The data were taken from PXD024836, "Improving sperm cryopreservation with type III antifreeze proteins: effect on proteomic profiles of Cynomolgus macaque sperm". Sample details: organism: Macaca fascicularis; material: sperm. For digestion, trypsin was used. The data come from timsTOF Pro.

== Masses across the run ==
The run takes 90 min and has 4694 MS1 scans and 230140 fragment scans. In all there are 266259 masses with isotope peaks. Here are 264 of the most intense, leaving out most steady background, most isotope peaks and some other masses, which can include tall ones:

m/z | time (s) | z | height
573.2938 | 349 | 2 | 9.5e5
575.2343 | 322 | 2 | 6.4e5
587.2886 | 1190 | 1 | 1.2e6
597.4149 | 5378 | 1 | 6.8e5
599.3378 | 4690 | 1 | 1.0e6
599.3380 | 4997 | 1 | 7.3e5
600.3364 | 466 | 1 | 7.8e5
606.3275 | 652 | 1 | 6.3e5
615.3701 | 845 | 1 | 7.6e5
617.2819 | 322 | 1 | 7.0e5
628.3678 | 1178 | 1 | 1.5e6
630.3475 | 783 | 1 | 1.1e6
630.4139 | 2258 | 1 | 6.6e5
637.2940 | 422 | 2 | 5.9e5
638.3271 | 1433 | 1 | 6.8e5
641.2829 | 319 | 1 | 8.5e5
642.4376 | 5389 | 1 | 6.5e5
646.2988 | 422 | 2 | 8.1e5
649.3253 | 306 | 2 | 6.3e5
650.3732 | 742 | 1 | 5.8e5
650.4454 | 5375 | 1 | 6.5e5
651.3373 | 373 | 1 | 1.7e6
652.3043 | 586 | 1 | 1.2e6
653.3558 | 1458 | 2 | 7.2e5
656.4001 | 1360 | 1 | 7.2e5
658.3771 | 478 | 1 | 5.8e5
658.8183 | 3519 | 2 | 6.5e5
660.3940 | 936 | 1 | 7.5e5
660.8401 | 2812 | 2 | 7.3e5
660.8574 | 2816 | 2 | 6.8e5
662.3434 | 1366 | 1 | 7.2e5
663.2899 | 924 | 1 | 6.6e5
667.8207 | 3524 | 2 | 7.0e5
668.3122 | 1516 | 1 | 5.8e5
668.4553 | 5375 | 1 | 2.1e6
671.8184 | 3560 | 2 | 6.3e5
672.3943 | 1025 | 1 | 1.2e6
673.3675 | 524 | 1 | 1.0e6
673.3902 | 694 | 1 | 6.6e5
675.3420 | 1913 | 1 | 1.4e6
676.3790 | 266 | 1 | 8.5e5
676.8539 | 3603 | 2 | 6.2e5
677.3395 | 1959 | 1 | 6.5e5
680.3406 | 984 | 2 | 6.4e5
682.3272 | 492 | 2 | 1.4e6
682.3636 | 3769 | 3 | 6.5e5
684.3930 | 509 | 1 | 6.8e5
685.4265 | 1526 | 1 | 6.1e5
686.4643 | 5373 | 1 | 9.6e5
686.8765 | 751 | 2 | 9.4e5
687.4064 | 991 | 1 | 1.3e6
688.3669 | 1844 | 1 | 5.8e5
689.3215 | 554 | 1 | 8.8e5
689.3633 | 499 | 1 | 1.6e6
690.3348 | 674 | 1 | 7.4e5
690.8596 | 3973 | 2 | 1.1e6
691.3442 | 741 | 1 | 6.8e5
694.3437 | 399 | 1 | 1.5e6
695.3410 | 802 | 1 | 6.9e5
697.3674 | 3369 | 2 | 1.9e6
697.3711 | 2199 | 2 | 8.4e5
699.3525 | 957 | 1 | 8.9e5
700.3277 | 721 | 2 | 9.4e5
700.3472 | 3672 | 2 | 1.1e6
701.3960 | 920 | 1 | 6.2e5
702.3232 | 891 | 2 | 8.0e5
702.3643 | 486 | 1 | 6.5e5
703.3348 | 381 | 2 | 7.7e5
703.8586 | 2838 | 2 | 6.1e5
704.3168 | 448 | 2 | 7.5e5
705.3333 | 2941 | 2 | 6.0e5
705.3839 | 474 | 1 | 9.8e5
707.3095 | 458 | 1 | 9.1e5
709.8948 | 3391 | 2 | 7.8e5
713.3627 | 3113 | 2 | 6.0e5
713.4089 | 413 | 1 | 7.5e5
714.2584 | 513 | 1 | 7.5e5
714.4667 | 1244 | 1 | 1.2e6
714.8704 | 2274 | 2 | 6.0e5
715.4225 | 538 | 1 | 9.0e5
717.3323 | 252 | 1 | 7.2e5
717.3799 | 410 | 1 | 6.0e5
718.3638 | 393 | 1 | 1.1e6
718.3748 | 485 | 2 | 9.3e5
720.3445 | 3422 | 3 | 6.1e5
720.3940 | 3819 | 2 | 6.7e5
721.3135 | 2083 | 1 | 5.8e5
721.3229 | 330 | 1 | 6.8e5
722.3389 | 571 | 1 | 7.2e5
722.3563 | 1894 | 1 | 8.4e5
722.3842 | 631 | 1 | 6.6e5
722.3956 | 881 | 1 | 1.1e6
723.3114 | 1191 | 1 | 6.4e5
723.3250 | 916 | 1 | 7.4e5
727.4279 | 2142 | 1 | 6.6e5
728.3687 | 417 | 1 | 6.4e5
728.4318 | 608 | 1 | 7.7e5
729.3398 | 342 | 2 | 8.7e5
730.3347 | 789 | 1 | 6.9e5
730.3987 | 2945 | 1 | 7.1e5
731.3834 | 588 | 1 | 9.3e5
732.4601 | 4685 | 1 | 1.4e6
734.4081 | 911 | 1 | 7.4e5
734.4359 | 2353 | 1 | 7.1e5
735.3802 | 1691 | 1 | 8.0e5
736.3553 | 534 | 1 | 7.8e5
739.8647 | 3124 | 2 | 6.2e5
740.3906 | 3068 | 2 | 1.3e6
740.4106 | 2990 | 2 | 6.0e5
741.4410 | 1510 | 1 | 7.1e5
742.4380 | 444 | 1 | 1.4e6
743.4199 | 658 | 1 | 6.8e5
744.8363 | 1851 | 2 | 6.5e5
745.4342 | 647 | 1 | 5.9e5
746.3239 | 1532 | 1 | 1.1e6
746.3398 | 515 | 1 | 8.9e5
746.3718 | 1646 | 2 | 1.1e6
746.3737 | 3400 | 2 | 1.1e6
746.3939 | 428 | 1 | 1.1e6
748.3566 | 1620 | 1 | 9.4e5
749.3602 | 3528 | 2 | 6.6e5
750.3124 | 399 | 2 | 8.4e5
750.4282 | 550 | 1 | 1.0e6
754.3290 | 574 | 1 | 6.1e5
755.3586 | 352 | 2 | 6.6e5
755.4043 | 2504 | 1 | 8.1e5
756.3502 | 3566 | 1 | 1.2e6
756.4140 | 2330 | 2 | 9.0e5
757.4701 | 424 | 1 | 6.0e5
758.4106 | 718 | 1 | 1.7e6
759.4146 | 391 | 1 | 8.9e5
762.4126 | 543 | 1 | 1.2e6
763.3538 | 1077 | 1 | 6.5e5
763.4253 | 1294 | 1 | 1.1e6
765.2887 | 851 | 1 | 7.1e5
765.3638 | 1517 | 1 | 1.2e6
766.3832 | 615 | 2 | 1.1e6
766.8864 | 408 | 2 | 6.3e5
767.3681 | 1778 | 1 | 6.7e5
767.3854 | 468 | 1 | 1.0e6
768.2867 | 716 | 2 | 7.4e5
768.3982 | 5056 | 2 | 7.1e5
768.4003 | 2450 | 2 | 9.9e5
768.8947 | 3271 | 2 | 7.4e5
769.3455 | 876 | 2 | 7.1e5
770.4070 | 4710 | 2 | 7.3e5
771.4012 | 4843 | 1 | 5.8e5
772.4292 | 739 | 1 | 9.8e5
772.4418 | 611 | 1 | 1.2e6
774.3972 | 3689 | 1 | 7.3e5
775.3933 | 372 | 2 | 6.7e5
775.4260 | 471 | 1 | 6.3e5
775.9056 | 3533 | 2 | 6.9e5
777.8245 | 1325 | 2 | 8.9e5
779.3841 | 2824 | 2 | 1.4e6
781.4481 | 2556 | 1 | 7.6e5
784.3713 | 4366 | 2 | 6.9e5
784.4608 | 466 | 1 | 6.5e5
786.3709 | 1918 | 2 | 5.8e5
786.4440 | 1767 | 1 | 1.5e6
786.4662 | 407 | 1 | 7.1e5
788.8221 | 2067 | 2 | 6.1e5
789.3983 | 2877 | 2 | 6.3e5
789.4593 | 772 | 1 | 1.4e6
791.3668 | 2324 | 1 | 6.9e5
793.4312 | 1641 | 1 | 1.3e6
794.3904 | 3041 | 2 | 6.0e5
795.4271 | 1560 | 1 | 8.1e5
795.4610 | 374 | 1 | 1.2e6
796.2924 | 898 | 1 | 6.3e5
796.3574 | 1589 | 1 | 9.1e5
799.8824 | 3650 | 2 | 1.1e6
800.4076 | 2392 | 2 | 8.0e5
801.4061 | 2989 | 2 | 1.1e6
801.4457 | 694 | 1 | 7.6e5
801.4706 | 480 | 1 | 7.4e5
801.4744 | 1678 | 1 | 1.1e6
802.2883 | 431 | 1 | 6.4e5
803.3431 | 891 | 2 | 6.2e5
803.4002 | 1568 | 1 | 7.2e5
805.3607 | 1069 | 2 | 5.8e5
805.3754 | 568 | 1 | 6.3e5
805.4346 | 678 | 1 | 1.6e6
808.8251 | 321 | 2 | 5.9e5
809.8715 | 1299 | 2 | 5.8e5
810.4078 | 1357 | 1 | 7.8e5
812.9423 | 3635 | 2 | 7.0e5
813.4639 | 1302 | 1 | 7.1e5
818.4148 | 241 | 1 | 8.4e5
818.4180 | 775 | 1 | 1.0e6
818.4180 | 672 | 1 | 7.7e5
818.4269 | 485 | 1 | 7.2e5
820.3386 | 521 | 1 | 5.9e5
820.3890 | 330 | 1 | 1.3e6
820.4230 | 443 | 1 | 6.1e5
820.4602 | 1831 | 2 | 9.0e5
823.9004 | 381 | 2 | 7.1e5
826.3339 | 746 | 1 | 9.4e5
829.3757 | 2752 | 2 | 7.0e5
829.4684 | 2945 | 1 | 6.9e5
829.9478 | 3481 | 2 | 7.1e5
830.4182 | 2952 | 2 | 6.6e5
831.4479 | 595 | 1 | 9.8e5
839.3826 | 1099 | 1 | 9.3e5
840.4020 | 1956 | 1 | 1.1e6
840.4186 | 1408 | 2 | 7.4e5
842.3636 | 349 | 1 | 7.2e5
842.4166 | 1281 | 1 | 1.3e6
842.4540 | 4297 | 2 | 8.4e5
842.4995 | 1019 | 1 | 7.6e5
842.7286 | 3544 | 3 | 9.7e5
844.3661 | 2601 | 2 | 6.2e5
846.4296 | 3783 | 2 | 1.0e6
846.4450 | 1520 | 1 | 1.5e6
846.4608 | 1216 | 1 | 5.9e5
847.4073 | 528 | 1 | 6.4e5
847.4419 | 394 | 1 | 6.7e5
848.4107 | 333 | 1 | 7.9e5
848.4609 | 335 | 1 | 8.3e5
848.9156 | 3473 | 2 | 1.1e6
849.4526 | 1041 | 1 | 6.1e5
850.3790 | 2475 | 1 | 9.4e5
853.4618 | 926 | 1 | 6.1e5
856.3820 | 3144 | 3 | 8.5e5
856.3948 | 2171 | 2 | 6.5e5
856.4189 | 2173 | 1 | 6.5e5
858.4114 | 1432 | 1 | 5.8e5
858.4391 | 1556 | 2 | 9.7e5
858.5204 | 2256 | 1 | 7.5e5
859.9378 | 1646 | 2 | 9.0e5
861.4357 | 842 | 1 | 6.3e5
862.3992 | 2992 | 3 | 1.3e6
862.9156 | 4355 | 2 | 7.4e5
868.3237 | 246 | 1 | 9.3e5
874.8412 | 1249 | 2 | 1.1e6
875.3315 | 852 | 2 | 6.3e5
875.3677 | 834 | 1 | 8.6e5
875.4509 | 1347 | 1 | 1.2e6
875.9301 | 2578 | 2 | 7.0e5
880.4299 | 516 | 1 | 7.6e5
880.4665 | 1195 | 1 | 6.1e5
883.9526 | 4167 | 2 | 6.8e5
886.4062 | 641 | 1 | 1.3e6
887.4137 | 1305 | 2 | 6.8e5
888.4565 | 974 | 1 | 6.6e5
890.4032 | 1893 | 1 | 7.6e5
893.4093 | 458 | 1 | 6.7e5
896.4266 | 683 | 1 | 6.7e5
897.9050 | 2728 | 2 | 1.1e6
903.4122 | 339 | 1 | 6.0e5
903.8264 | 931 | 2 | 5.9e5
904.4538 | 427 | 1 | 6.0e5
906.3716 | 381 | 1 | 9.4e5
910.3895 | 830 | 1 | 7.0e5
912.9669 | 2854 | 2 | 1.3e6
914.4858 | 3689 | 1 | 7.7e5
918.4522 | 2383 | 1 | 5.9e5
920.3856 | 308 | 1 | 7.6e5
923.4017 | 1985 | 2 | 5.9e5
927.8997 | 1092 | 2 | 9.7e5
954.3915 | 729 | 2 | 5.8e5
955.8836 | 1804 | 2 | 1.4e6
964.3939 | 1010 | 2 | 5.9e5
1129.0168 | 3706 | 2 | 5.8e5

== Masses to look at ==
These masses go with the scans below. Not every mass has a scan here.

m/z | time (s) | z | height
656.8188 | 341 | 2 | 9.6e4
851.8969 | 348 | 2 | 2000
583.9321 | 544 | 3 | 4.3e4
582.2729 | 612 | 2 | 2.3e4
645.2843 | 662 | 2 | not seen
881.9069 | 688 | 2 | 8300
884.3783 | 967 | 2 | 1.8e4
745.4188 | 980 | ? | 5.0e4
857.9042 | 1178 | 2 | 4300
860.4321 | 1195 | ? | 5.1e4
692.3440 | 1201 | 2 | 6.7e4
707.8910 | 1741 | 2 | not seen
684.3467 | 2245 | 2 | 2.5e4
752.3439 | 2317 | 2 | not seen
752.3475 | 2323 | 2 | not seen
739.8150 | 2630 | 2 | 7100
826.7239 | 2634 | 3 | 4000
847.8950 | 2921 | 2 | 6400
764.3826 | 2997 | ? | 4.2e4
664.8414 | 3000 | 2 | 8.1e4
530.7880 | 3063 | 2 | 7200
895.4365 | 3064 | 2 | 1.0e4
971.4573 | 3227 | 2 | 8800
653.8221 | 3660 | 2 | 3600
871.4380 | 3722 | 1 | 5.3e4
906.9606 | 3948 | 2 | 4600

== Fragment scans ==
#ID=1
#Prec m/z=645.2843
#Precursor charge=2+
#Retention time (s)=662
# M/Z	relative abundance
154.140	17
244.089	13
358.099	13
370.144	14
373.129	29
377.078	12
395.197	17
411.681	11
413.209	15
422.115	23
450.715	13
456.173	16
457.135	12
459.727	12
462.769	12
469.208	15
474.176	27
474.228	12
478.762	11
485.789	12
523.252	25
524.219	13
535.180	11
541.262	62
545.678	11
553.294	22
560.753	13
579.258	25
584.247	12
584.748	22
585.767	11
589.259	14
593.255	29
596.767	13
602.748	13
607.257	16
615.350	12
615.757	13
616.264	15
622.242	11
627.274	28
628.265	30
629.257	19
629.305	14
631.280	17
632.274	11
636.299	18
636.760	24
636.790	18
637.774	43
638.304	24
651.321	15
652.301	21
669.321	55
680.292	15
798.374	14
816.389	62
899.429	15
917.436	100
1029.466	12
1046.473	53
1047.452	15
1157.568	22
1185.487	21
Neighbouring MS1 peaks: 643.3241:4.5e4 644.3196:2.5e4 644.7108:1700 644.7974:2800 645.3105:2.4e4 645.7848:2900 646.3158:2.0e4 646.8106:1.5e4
Annotated peaks:
y3 +EHK	413.209
y4 +Q	541.262
y5 +Q	669.321
y6 +F	816.389
y7 +T	917.436
y8 +E	1046.473
b2 +NE	244.089
b3 +E	373.129
b4 +T	474.176
y3-H2O	395.197
y4-H2O	523.252
y5-NH3	652.301
y6-H2O	798.374
y7-H2O	899.429
y9-H2O²⁺	579.258
Best match: NEETFQQEHK (firm, 99%)

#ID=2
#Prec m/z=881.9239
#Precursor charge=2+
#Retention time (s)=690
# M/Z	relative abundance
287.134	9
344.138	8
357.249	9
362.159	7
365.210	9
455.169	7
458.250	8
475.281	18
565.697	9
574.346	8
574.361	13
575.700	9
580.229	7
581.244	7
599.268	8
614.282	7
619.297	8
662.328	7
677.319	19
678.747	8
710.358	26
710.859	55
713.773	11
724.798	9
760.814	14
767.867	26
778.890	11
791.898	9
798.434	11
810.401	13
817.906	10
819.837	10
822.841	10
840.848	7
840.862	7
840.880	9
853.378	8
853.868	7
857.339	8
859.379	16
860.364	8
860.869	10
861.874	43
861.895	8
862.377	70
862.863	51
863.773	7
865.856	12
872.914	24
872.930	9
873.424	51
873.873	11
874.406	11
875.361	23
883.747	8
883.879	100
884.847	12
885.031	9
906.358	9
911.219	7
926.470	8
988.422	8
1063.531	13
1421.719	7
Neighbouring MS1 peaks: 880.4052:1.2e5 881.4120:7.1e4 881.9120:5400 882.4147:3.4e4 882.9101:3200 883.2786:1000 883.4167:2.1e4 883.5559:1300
Annotated peaks:
y3 +PLK	357.249
y8	798.434
y14²⁺	710.358
y15²⁺ +D	767.867
b6	599.268
precursor-H2O²⁺	872.930
precursor-NH3²⁺	873.424
Best match: EVDPSATHQEASGPPLK (good, 90%)

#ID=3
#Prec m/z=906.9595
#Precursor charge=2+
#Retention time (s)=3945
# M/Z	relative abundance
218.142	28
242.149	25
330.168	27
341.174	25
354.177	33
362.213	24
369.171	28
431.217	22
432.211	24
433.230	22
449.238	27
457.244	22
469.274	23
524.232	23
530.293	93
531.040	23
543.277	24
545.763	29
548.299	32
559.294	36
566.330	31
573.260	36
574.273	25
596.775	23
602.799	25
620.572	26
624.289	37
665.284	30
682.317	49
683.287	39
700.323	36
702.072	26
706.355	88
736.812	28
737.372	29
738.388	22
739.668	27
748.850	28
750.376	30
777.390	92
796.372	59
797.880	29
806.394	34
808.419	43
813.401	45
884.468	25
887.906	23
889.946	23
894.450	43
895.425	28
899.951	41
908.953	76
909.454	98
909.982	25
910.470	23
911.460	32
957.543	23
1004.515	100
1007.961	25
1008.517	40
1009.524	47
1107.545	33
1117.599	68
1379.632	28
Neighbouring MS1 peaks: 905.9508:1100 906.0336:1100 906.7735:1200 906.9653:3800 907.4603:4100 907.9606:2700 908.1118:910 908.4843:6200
Annotated peaks:
y5	624.289
y6 +I	737.372
y7 +A	808.419
y8 +T	909.454
y9 +V	1008.517
b4	449.238
b5 +V	548.299
b4-H2O	431.217
b5-H2O	530.293
y9 iso1	1009.524
Best match: TFLSVQEVTAIENYAK (firm, 99%)

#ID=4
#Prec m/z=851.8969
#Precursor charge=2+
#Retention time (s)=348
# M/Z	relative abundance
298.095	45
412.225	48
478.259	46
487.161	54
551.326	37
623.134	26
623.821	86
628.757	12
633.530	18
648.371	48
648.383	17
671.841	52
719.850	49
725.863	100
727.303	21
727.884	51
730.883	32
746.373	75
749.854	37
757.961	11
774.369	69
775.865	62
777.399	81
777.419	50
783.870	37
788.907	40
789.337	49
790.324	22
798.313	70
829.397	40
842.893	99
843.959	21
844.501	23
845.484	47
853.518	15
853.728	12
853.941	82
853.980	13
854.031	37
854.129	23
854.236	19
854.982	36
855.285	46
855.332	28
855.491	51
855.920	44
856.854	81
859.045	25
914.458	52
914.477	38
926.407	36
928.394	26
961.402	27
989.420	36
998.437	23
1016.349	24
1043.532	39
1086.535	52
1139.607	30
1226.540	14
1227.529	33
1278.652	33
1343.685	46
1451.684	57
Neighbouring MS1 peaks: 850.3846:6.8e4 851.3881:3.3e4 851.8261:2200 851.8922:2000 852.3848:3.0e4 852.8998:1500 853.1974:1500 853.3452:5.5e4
Annotated peaks:
y6	648.383
y7 +E	777.419
y8 +H	914.477
y11 +HVQ	1278.652
y12²⁺ +C[Carbamidomethyl]	719.850
b6	789.337
b7 +H	926.407
b13²⁺	774.369
precursor-H2O²⁺	842.893
Best match: YTC[Carbamidomethyl]HVQHEGLPKPH (tentative, 40%)

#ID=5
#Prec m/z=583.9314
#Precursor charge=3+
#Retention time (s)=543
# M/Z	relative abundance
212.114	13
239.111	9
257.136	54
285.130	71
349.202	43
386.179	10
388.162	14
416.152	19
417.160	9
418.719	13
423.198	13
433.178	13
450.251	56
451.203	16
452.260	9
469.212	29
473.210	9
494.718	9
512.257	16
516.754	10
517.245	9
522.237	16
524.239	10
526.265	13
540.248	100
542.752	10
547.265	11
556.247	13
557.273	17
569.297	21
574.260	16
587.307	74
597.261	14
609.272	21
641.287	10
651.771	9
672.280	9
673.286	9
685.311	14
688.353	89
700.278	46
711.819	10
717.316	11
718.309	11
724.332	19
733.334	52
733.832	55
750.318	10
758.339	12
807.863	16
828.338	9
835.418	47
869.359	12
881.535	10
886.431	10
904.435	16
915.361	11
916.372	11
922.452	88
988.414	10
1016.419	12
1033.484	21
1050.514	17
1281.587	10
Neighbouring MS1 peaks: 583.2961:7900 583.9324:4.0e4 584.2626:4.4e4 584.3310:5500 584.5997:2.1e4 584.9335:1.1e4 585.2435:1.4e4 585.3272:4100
Annotated peaks:
y3 +TTK	349.202
y4 +T	450.251
y5 +H	587.307
y6 +T	688.353
y7 +F	835.418
y8 +S	922.452
y9 +Q	1050.514
y11 +AC[Carbamidomethyl]	1281.587
y11²⁺	641.287
y13²⁺ +PS	733.334
b2 +HF	285.130
b4 +PS	469.212
b5 +A	540.248
b6 +C[Carbamidomethyl]	700.278
b7 +Q	828.338
b8 +S	915.361
y5-H2O	569.297
y8-H2O	904.435
y9-NH3	1033.484
y9-H2O²⁺	516.754
y9-NH3²⁺	517.245
y10-NH3²⁺	597.261
y13-H2O²⁺	724.332
b4-H2O	451.203
b5-H2O	522.237
a2	257.136
a5	512.257
a6	672.280
internal-TH	239.111
internal-FTH	386.179
internal-PSAC[Carbamidomethyl]	416.152
internal-SFTH	473.210
y13²⁺ iso1	733.832
b8 iso1	916.372
Best match: HFPSAC[Carbamidomethyl]QSFTHTTTK (firm, 99%)

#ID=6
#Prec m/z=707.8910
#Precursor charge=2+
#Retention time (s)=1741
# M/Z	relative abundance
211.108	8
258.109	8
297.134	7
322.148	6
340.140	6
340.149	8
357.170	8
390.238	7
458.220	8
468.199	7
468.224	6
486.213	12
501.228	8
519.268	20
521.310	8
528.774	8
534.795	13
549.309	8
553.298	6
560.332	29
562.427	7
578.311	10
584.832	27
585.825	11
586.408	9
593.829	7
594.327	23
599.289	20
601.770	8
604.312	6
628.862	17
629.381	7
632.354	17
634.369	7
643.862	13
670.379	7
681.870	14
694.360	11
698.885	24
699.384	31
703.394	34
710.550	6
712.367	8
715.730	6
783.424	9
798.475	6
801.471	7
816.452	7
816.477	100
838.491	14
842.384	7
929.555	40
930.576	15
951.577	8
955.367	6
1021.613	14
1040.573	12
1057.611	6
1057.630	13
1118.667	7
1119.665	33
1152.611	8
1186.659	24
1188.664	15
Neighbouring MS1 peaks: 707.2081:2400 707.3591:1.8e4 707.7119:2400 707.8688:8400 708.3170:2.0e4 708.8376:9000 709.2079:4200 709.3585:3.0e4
Annotated peaks:
y3 +DKK	390.238
y4 +E	519.268
y5 +L	632.354
y6 +A	703.394
y7 +L	816.477
y8 +I	929.555
y9 +Q	1057.630
y10 +E	1186.659
y10²⁺	593.829
b4	486.213
b5 +I	599.289
b7 +LA	783.424
y7-H2O	798.475
y9-NH3	1040.573
y10-H2O²⁺	584.832
y11-H2O²⁺	634.369
b2-H2O	211.108
b3-H2O	340.149
b4-H2O	468.199
b6-H2O	694.360
a4	458.220
precursor-H2O²⁺	698.885
precursor-NH3²⁺	699.384
Best match: EVEQILALEDKK (firm, 99%)

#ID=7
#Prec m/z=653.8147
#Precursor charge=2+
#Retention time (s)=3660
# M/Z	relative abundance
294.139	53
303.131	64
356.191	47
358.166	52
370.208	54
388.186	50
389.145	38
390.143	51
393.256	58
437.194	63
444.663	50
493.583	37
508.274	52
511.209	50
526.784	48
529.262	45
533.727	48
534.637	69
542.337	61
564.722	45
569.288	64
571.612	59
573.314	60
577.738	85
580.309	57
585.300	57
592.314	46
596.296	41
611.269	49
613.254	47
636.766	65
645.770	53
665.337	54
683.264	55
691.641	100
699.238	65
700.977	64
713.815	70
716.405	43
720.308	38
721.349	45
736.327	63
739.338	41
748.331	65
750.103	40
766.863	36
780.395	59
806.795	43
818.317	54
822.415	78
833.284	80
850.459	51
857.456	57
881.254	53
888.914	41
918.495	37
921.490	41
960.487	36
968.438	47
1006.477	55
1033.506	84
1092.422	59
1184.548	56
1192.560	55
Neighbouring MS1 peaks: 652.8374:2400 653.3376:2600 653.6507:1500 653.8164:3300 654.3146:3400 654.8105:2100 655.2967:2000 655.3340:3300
Annotated peaks:
y6	716.405
y8 +MA	918.495
y9 +D	1033.506
b3 +SWD	389.145
Best match: SWDMAVLEDIK (speculative, 35%)

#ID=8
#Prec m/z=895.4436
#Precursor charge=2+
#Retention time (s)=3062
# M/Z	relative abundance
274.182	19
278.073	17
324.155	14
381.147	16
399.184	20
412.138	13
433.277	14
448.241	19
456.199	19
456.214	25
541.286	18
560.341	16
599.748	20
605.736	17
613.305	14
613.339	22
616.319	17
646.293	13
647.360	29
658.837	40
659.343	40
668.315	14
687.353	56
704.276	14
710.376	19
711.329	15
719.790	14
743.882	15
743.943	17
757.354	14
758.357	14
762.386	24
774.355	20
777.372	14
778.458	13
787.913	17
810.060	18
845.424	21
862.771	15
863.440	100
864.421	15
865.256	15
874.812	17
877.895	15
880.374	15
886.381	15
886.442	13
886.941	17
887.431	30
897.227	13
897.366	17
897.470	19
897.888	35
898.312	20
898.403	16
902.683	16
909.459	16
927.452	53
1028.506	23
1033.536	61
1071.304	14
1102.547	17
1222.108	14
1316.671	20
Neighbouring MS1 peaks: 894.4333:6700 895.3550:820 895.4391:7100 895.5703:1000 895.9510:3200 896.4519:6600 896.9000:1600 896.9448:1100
Annotated peaks:
y7	647.360
y8 +N[Deamidated]	762.386
y9 +T	863.440
y11 +GI	1033.536
y13 +PW	1316.671
y13²⁺	658.837
y14²⁺ +G	687.353
y15²⁺ +L	743.882
b7	757.354
b9 +GI	927.452
b10 +T	1028.506
y9-H2O	845.424
b4-H2O	399.184
b5-H2O	456.214
b9-H2O	909.459
precursor-H2O²⁺	886.442
precursor-NH3²⁺	886.941
y13²⁺ iso1	659.343
Best match: ESSLGPWGITN[Deamidated]GSATAIK (fair, 80%)

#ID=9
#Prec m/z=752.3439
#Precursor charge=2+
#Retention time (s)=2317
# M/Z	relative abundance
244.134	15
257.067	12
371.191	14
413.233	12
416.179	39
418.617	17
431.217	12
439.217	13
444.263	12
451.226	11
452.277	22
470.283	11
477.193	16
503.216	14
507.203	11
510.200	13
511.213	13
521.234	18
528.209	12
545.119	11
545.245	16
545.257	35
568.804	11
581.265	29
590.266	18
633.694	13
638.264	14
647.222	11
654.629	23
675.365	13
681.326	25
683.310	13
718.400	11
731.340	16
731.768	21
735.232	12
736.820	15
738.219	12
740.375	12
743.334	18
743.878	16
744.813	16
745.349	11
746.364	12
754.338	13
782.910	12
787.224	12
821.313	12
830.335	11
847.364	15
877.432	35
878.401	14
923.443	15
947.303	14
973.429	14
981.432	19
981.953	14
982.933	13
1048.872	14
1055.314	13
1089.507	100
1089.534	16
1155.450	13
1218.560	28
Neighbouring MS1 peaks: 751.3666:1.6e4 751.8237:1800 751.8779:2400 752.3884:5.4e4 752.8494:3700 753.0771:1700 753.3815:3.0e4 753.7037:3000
Annotated peaks:
y3 +EFR	451.226
y5 +TE	681.326
y7 +PV	877.432
y7²⁺	439.217
y9 +PD	1089.534
y9²⁺	545.257
y10 +E	1218.560
precursor-H2O²⁺	743.334
Best match: GDIEPDPVTEEFR (good, 90%)

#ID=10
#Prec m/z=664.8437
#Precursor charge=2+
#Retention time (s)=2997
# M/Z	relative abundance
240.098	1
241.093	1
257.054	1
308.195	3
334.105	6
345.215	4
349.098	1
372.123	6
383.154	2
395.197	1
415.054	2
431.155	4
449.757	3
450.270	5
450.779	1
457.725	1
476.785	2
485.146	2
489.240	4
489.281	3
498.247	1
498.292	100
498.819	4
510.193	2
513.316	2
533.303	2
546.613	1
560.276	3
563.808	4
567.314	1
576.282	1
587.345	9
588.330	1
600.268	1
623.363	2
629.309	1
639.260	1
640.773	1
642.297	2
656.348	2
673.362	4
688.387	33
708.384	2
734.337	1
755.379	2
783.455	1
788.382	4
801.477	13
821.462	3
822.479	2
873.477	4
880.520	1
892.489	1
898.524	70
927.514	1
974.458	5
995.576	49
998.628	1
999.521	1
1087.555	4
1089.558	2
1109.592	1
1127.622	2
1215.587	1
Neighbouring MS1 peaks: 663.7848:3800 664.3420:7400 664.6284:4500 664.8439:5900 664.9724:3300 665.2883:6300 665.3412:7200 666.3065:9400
Annotated peaks:
y4	489.240
y5 +A	560.276
y6 +I	673.362
y7 +D	788.382
y8 +W	974.458
y9 +L	1087.555
b5	656.348
Best match: LQLWDIAGQER (good, 85%)

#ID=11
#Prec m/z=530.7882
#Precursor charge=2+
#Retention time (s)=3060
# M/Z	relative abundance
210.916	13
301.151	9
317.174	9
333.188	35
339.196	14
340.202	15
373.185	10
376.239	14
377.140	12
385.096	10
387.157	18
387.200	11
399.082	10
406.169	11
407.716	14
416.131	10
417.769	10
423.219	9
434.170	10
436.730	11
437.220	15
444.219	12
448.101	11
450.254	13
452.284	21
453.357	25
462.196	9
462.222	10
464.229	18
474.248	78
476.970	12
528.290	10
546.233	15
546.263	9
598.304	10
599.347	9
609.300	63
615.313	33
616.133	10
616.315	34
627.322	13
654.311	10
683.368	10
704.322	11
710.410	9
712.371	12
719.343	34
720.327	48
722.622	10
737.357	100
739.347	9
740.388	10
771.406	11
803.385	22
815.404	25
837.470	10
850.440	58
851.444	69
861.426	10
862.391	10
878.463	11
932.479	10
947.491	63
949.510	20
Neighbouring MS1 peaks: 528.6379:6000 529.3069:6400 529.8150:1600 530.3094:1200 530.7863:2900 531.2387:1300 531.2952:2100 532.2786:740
Annotated peaks:
y2 +WK	333.188
y4 +FE	609.300
y5 +Q	737.357
y6 +L	850.440
y7 +P	947.491
y7²⁺	474.248
b4	452.284
b5 +F	599.347
y3-H2O	444.219
y5-H2O	719.343
y5-NH3	720.327
internal-PLQFE	615.313
Best match: LPLQFEWK (firm, 99%)

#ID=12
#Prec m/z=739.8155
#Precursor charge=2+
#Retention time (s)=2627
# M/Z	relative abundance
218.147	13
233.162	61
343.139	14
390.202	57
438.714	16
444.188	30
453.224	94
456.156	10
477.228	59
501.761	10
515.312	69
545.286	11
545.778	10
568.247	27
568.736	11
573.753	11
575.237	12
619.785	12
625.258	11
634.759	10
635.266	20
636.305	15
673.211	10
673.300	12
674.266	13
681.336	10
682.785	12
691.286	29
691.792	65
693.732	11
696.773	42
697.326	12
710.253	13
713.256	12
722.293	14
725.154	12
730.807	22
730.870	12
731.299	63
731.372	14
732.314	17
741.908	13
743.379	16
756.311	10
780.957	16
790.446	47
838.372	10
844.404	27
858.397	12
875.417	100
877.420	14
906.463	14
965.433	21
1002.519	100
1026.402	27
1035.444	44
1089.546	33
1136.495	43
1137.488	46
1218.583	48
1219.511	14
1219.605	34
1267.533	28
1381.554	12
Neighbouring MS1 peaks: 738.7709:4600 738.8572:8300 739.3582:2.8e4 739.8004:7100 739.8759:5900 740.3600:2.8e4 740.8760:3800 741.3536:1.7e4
Annotated peaks:
y3 +FMR	453.224
y4 +D	568.247
y5 +I	681.336
y7 +HG	875.417
y8 +C[Carbamidomethyl]	1035.444
y9 +T	1136.495
y10 +M	1267.533
y11 +N	1381.554
y11²⁺	691.286
b3 +PNM	343.139
b4 +T	444.188
b9	1026.402
y7-NH3	858.397
y10-H2O²⁺	625.258
y11-NH3²⁺	682.785
precursor-H2O²⁺	730.807
precursor-NH3²⁺	731.299
Best match: PNMTC[Carbamidomethyl]HGIDFMR (firm, 99%)

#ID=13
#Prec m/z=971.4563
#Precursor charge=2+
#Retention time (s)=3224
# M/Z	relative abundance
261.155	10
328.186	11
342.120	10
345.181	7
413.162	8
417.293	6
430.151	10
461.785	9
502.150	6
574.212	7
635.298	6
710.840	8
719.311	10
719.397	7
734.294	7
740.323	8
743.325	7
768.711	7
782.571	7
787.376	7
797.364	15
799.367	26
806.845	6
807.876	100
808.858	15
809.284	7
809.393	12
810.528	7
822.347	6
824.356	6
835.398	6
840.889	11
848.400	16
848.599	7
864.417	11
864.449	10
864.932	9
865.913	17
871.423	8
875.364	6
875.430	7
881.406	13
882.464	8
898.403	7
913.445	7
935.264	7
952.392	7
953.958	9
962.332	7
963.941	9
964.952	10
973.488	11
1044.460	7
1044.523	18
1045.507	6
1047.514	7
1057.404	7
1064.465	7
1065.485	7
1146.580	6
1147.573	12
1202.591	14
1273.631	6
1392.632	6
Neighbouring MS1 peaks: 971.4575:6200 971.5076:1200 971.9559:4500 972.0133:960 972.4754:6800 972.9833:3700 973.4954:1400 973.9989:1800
Annotated peaks:
y7	1044.523
y9 +GT	1202.591
y10 +A	1273.631
y13²⁺ +PED	807.876
y14²⁺ +L	864.417
b3 +DVL	328.186
b8	797.364
b9 +T	898.403
y13-NH3²⁺	799.367
internal-PEDA	413.162
Best match: DVLPEDAGTYYC[Carbamidomethyl]VK[Carbamyl]LR (speculative, 35%)

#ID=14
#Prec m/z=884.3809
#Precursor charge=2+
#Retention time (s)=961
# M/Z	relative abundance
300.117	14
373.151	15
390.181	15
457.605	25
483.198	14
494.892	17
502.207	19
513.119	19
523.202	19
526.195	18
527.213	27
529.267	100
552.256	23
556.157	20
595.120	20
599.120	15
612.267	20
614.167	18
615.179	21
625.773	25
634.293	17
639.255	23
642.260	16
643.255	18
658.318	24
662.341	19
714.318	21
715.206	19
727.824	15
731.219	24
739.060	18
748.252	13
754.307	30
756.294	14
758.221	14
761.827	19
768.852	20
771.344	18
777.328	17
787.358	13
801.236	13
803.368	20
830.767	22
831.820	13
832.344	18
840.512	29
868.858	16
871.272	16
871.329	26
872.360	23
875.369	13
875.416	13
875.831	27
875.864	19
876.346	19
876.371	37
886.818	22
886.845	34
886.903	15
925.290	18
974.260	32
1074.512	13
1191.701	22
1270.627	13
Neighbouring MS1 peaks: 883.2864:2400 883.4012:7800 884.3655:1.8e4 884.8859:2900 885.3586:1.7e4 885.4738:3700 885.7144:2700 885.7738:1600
Annotated peaks:
y5	529.267
y6 +E	658.318
y7 +E	787.358
b4	502.207
b6 +HD	754.307
b13²⁺	761.827
precursor-NH3²⁺	875.864
precursor-NH3²⁺ iso1	876.371
Best match: PMSWHDNLEEPADAR (fair, 70%)

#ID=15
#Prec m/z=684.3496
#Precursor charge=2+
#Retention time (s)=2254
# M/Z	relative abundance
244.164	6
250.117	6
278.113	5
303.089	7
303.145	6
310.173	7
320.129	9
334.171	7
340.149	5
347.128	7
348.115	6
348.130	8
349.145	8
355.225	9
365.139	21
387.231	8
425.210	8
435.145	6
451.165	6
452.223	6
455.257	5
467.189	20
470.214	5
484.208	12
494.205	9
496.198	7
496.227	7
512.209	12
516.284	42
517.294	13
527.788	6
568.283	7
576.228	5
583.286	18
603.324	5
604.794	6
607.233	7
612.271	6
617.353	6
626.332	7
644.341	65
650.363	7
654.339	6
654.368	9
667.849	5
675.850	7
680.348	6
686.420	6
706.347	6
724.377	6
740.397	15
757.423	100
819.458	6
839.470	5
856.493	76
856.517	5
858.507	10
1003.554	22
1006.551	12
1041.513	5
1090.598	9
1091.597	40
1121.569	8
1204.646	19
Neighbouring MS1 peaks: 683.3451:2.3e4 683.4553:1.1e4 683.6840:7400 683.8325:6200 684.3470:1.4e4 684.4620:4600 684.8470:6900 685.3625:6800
Annotated peaks:
y4	516.284
y5 +Q	644.341
y6 +L	757.423
y7 +V	856.493
y8 +F	1003.554
y9 +S	1090.598
y10 +N	1204.646
b2 +YN	278.113
b3 +S	365.139
b4 +F	512.209
b6 +VL	724.377
y6-NH3	740.397
y7-NH3	839.470
b3-H2O	347.128
b3-NH3	348.115
b4-H2O	494.205
b6-H2O	706.347
a2	250.117
precursor-NH3²⁺	675.850
internal-SFV	334.171
internal-NSF	349.145
internal-VLQN	455.257
Best match: YNSFVLQNLNR (firm, 99%)

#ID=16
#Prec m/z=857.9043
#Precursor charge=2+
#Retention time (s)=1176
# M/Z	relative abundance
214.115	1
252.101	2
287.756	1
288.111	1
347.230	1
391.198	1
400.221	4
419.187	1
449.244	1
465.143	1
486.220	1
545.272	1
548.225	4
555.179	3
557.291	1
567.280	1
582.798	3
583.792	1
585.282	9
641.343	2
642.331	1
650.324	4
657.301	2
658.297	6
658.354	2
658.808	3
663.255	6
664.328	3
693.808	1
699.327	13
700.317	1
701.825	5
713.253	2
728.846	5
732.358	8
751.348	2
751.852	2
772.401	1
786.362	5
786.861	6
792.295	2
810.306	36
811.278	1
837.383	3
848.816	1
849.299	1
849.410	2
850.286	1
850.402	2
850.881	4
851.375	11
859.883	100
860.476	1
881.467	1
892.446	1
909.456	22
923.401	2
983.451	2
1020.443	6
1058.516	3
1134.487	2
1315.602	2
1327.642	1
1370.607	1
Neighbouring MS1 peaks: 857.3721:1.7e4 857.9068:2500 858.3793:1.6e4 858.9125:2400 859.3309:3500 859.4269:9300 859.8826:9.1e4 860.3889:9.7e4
Annotated peaks:
y3 +LSK	347.230
y6 +PC[Carbamidomethyl]Q	732.358
y9 +PTQ	1058.516
y11 +PC[Carbamidomethyl]	1315.602
y11²⁺	658.297
y12²⁺ +S	701.825
y13²⁺ +V	751.348
b2 +VN	214.115
b4 +VS	400.221
b6 +PC[Carbamidomethyl]	657.301
b9 +PTQ	983.451
b8-H2O	837.383
precursor-NH3²⁺	849.410
y13²⁺ iso1	751.852
Best match: VNVSPC[Carbamidomethyl]PTQPC[Carbamidomethyl]QLSK (tentative, 50%)

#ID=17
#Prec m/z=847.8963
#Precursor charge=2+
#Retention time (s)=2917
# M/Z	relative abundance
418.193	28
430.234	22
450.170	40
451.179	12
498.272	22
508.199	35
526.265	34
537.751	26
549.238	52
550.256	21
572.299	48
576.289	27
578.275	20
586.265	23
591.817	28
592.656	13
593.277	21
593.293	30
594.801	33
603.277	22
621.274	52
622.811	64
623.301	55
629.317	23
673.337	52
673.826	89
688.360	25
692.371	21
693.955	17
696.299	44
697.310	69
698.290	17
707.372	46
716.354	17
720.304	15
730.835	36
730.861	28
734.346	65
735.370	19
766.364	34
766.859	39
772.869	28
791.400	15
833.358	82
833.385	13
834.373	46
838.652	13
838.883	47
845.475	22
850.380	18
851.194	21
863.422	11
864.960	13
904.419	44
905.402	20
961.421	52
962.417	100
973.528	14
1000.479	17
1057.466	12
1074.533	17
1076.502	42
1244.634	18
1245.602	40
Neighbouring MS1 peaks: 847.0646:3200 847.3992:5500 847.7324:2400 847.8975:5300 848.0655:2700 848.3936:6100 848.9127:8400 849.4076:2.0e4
Annotated peaks:
y3 +C[Carbamidomethyl]DR	450.170
y4 +V	549.238
y5 +F	696.299
y6 +H	833.385
y7 +A	904.419
y8 +G	961.421
y9 +L	1074.533
y9²⁺	537.751
y11 +GL	1244.634
y11²⁺	622.811
y12²⁺ +T	673.337
y13²⁺ +D	730.861
y14²⁺ +A	766.364
b4	451.179
b5 +G	508.199
b6 +L	621.274
b8 +LG	791.400
b12	1245.602
b12²⁺	623.301
y9-NH3	1057.466
b6-H2O	603.277
b7-H2O	716.354
a6	593.293
precursor-H2O²⁺	838.883
y14²⁺ iso1	766.859
Best match: YADTGLLGAHFVC[Carbamidomethyl]DR (firm, 99%)

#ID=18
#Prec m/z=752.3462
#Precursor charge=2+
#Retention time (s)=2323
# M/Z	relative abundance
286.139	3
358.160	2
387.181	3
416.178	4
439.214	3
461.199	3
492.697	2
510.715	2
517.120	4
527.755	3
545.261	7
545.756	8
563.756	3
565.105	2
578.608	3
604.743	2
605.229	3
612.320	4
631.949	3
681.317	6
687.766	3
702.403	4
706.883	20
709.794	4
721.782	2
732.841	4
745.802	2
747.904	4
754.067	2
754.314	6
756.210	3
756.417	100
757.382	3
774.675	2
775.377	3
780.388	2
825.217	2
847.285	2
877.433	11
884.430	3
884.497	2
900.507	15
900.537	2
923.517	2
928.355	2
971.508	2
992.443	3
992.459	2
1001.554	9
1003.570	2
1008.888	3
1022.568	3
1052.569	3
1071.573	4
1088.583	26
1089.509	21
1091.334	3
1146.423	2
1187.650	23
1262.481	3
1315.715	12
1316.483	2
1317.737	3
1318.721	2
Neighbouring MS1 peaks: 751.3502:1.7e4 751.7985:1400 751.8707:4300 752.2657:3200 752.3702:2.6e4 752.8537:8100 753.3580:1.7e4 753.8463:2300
Same precursor as scan 9 and at about the same time. Recurring here: that scan's y5, y7, y7²⁺ and y9²⁺.
Annotated peaks:
y5	681.317
y6 +V	780.388
y7 +P	877.433
y7²⁺	439.214
y8 +D	992.459
y9 +P	1089.509
y9²⁺	545.261
b3 +GDI	286.139
Best match: GDIEPDPVTEEFR (good, 90%)

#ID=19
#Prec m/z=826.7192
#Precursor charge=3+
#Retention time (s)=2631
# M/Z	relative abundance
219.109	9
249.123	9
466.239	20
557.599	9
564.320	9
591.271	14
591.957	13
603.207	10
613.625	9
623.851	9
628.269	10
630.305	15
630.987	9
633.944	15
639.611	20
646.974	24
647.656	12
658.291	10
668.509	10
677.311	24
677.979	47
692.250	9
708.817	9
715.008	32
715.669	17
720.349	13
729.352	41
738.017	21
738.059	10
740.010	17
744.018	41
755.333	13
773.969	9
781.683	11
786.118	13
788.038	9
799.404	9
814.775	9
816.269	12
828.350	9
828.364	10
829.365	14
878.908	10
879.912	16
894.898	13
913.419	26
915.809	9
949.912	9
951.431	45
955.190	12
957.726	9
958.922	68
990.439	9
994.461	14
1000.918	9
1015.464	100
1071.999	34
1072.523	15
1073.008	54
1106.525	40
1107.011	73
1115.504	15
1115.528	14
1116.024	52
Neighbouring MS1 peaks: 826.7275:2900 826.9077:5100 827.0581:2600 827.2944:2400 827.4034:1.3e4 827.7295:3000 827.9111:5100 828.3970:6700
Annotated peaks:
y2 +MV	249.123
b4	466.239
b11²⁺	630.305
b13²⁺ +PT	729.352
b16²⁺ +PDS	878.908
b17²⁺ +C[Carbamidomethyl]	958.922
b18²⁺ +I	1015.464
b19²⁺ +I	1071.999
b20²⁺ +S	1115.528
b13-H2O²⁺	720.349
b17-H2O²⁺	949.912
b20-H2O²⁺	1106.525
b20-NH3²⁺	1107.011
Best match: IQHSITAQDHQPTPDSC[Carbamidomethyl]IISMV (good, 90%)

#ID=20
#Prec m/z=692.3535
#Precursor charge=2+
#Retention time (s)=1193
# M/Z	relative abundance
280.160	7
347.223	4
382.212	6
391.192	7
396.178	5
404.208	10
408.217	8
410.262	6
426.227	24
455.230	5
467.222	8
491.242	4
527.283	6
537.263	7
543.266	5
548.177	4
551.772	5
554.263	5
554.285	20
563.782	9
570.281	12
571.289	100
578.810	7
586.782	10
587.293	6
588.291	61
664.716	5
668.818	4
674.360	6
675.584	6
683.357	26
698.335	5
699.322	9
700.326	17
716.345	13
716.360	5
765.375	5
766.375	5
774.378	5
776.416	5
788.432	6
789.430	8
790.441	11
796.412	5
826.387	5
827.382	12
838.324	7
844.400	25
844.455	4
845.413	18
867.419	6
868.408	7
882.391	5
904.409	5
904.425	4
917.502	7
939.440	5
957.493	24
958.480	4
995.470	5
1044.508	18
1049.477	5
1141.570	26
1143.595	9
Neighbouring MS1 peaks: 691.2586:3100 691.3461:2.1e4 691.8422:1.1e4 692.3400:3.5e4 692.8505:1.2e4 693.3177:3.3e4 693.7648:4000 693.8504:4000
Annotated peaks:
y3 +EQK	404.208
y4 +S	491.242
y5 +P	588.291
y6 +Q	716.360
y7 +Q	844.400
y8 +L	957.493
y9 +S	1044.508
y10 +P	1141.570
y10²⁺	571.289
b7	796.412
y5-H2O	570.281
y6-H2O	698.335
y6-NH3	699.322
y7-H2O	826.387
y7-NH3	827.382
precursor-H2O²⁺	683.357
internal-PSLQ	426.227
internal-PSLQQ	554.285
Best match: ELPSLQQPSEQK (firm, 99%)

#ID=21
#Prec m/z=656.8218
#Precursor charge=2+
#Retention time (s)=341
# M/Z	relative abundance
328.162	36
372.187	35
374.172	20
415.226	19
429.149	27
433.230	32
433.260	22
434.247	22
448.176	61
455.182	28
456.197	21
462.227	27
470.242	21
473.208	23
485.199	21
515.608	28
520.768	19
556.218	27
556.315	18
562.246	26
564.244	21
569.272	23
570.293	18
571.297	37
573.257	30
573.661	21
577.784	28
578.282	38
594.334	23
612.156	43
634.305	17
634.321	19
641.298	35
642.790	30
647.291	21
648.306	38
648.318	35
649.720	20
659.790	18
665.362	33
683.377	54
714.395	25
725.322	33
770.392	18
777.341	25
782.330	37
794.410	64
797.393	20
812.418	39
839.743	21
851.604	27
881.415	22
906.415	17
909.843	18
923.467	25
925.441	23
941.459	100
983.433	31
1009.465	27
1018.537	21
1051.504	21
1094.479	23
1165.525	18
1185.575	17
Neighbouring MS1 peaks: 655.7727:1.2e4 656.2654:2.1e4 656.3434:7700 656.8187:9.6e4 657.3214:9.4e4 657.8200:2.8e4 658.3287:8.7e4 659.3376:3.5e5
Annotated peaks:
y5	570.293
y6 +L	683.377
y7 +E	812.418
y8 +E	941.459
y9²⁺ +V	520.768
y10²⁺ +N	577.784
b4	372.187
y4-H2O	415.226
y6-H2O	665.362
y7-H2O	794.410
y8-H2O²⁺	462.227
y10-NH3²⁺	569.272
precursor-NH3²⁺	648.306
y10²⁺ iso1	578.282
Best match: GTNVEELHQSAK (firm, 99%)

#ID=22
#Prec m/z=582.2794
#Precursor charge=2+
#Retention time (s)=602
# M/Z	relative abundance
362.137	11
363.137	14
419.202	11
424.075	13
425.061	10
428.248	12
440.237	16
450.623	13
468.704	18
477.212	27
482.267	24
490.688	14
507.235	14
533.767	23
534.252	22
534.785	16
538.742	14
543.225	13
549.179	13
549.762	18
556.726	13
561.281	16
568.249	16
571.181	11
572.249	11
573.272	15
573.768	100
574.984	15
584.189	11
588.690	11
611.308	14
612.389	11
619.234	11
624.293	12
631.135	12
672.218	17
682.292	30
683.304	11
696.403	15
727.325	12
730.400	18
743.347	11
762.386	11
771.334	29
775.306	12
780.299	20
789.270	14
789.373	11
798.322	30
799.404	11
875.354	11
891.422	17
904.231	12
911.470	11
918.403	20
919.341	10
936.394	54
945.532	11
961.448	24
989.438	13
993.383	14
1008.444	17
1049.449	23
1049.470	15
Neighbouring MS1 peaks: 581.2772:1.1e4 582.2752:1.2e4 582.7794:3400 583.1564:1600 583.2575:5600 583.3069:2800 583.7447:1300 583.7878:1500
Annotated peaks:
y5	682.292
y7²⁺ +RD	477.212
b4	482.267
b5 +E	611.308
b6 +C[Carbamidomethyl]	771.334
b7 +F	918.403
b8 +A	989.438
y7-NH3	936.394
y8-NH3	1049.470
a6	743.347
a8	961.448
precursor-H2O²⁺	573.272
precursor-NH3²⁺	573.768
Best match: PIRDEC[Carbamidomethyl]FAR (firm, 99%)

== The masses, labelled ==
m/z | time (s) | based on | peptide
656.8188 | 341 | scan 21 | GTNVEELHQSAK
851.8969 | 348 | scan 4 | YTC[Carbamidomethyl]HVQHEGLPKPH (only a guess)
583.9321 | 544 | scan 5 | HFPSAC[Carbamidomethyl]QSFTHTTTK
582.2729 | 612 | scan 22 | PIRDEC[Carbamidomethyl]FAR
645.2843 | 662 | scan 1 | NEETFQQEHK
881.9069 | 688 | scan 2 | EVDPSATHQEASGPPLK
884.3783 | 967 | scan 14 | PMSWHDNLEEPADAR (uncertain)
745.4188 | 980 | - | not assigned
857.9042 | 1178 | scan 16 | VNVSPC[Carbamidomethyl]PTQPC[Carbamidomethyl]QLSK (only a guess)
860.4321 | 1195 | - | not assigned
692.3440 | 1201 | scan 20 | ELPSLQQPSEQK
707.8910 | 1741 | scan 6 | EVEQILALEDKK
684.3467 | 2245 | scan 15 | YNSFVLQNLNR
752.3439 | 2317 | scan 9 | GDIEPDPVTEEFR
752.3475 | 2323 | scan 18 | GDIEPDPVTEEFR
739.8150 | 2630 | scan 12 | PNMTC[Carbamidomethyl]HGIDFMR
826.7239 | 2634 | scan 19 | IQHSITAQDHQPTPDSC[Carbamidomethyl]IISMV
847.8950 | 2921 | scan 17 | YADTGLLGAHFVC[Carbamidomethyl]DR
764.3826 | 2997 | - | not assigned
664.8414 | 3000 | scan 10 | LQLWDIAGQER
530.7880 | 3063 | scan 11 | LPLQFEWK
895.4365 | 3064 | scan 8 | ESSLGPWGITN[Deamidated]GSATAIK (uncertain)
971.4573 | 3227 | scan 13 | DVLPEDAGTYYC[Carbamidomethyl]VK[Carbamyl]LR (only a guess)
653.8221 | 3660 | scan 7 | SWDMAVLEDIK (only a guess)
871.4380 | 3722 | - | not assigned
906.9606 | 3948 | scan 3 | TFLSVQEVTAIENYAK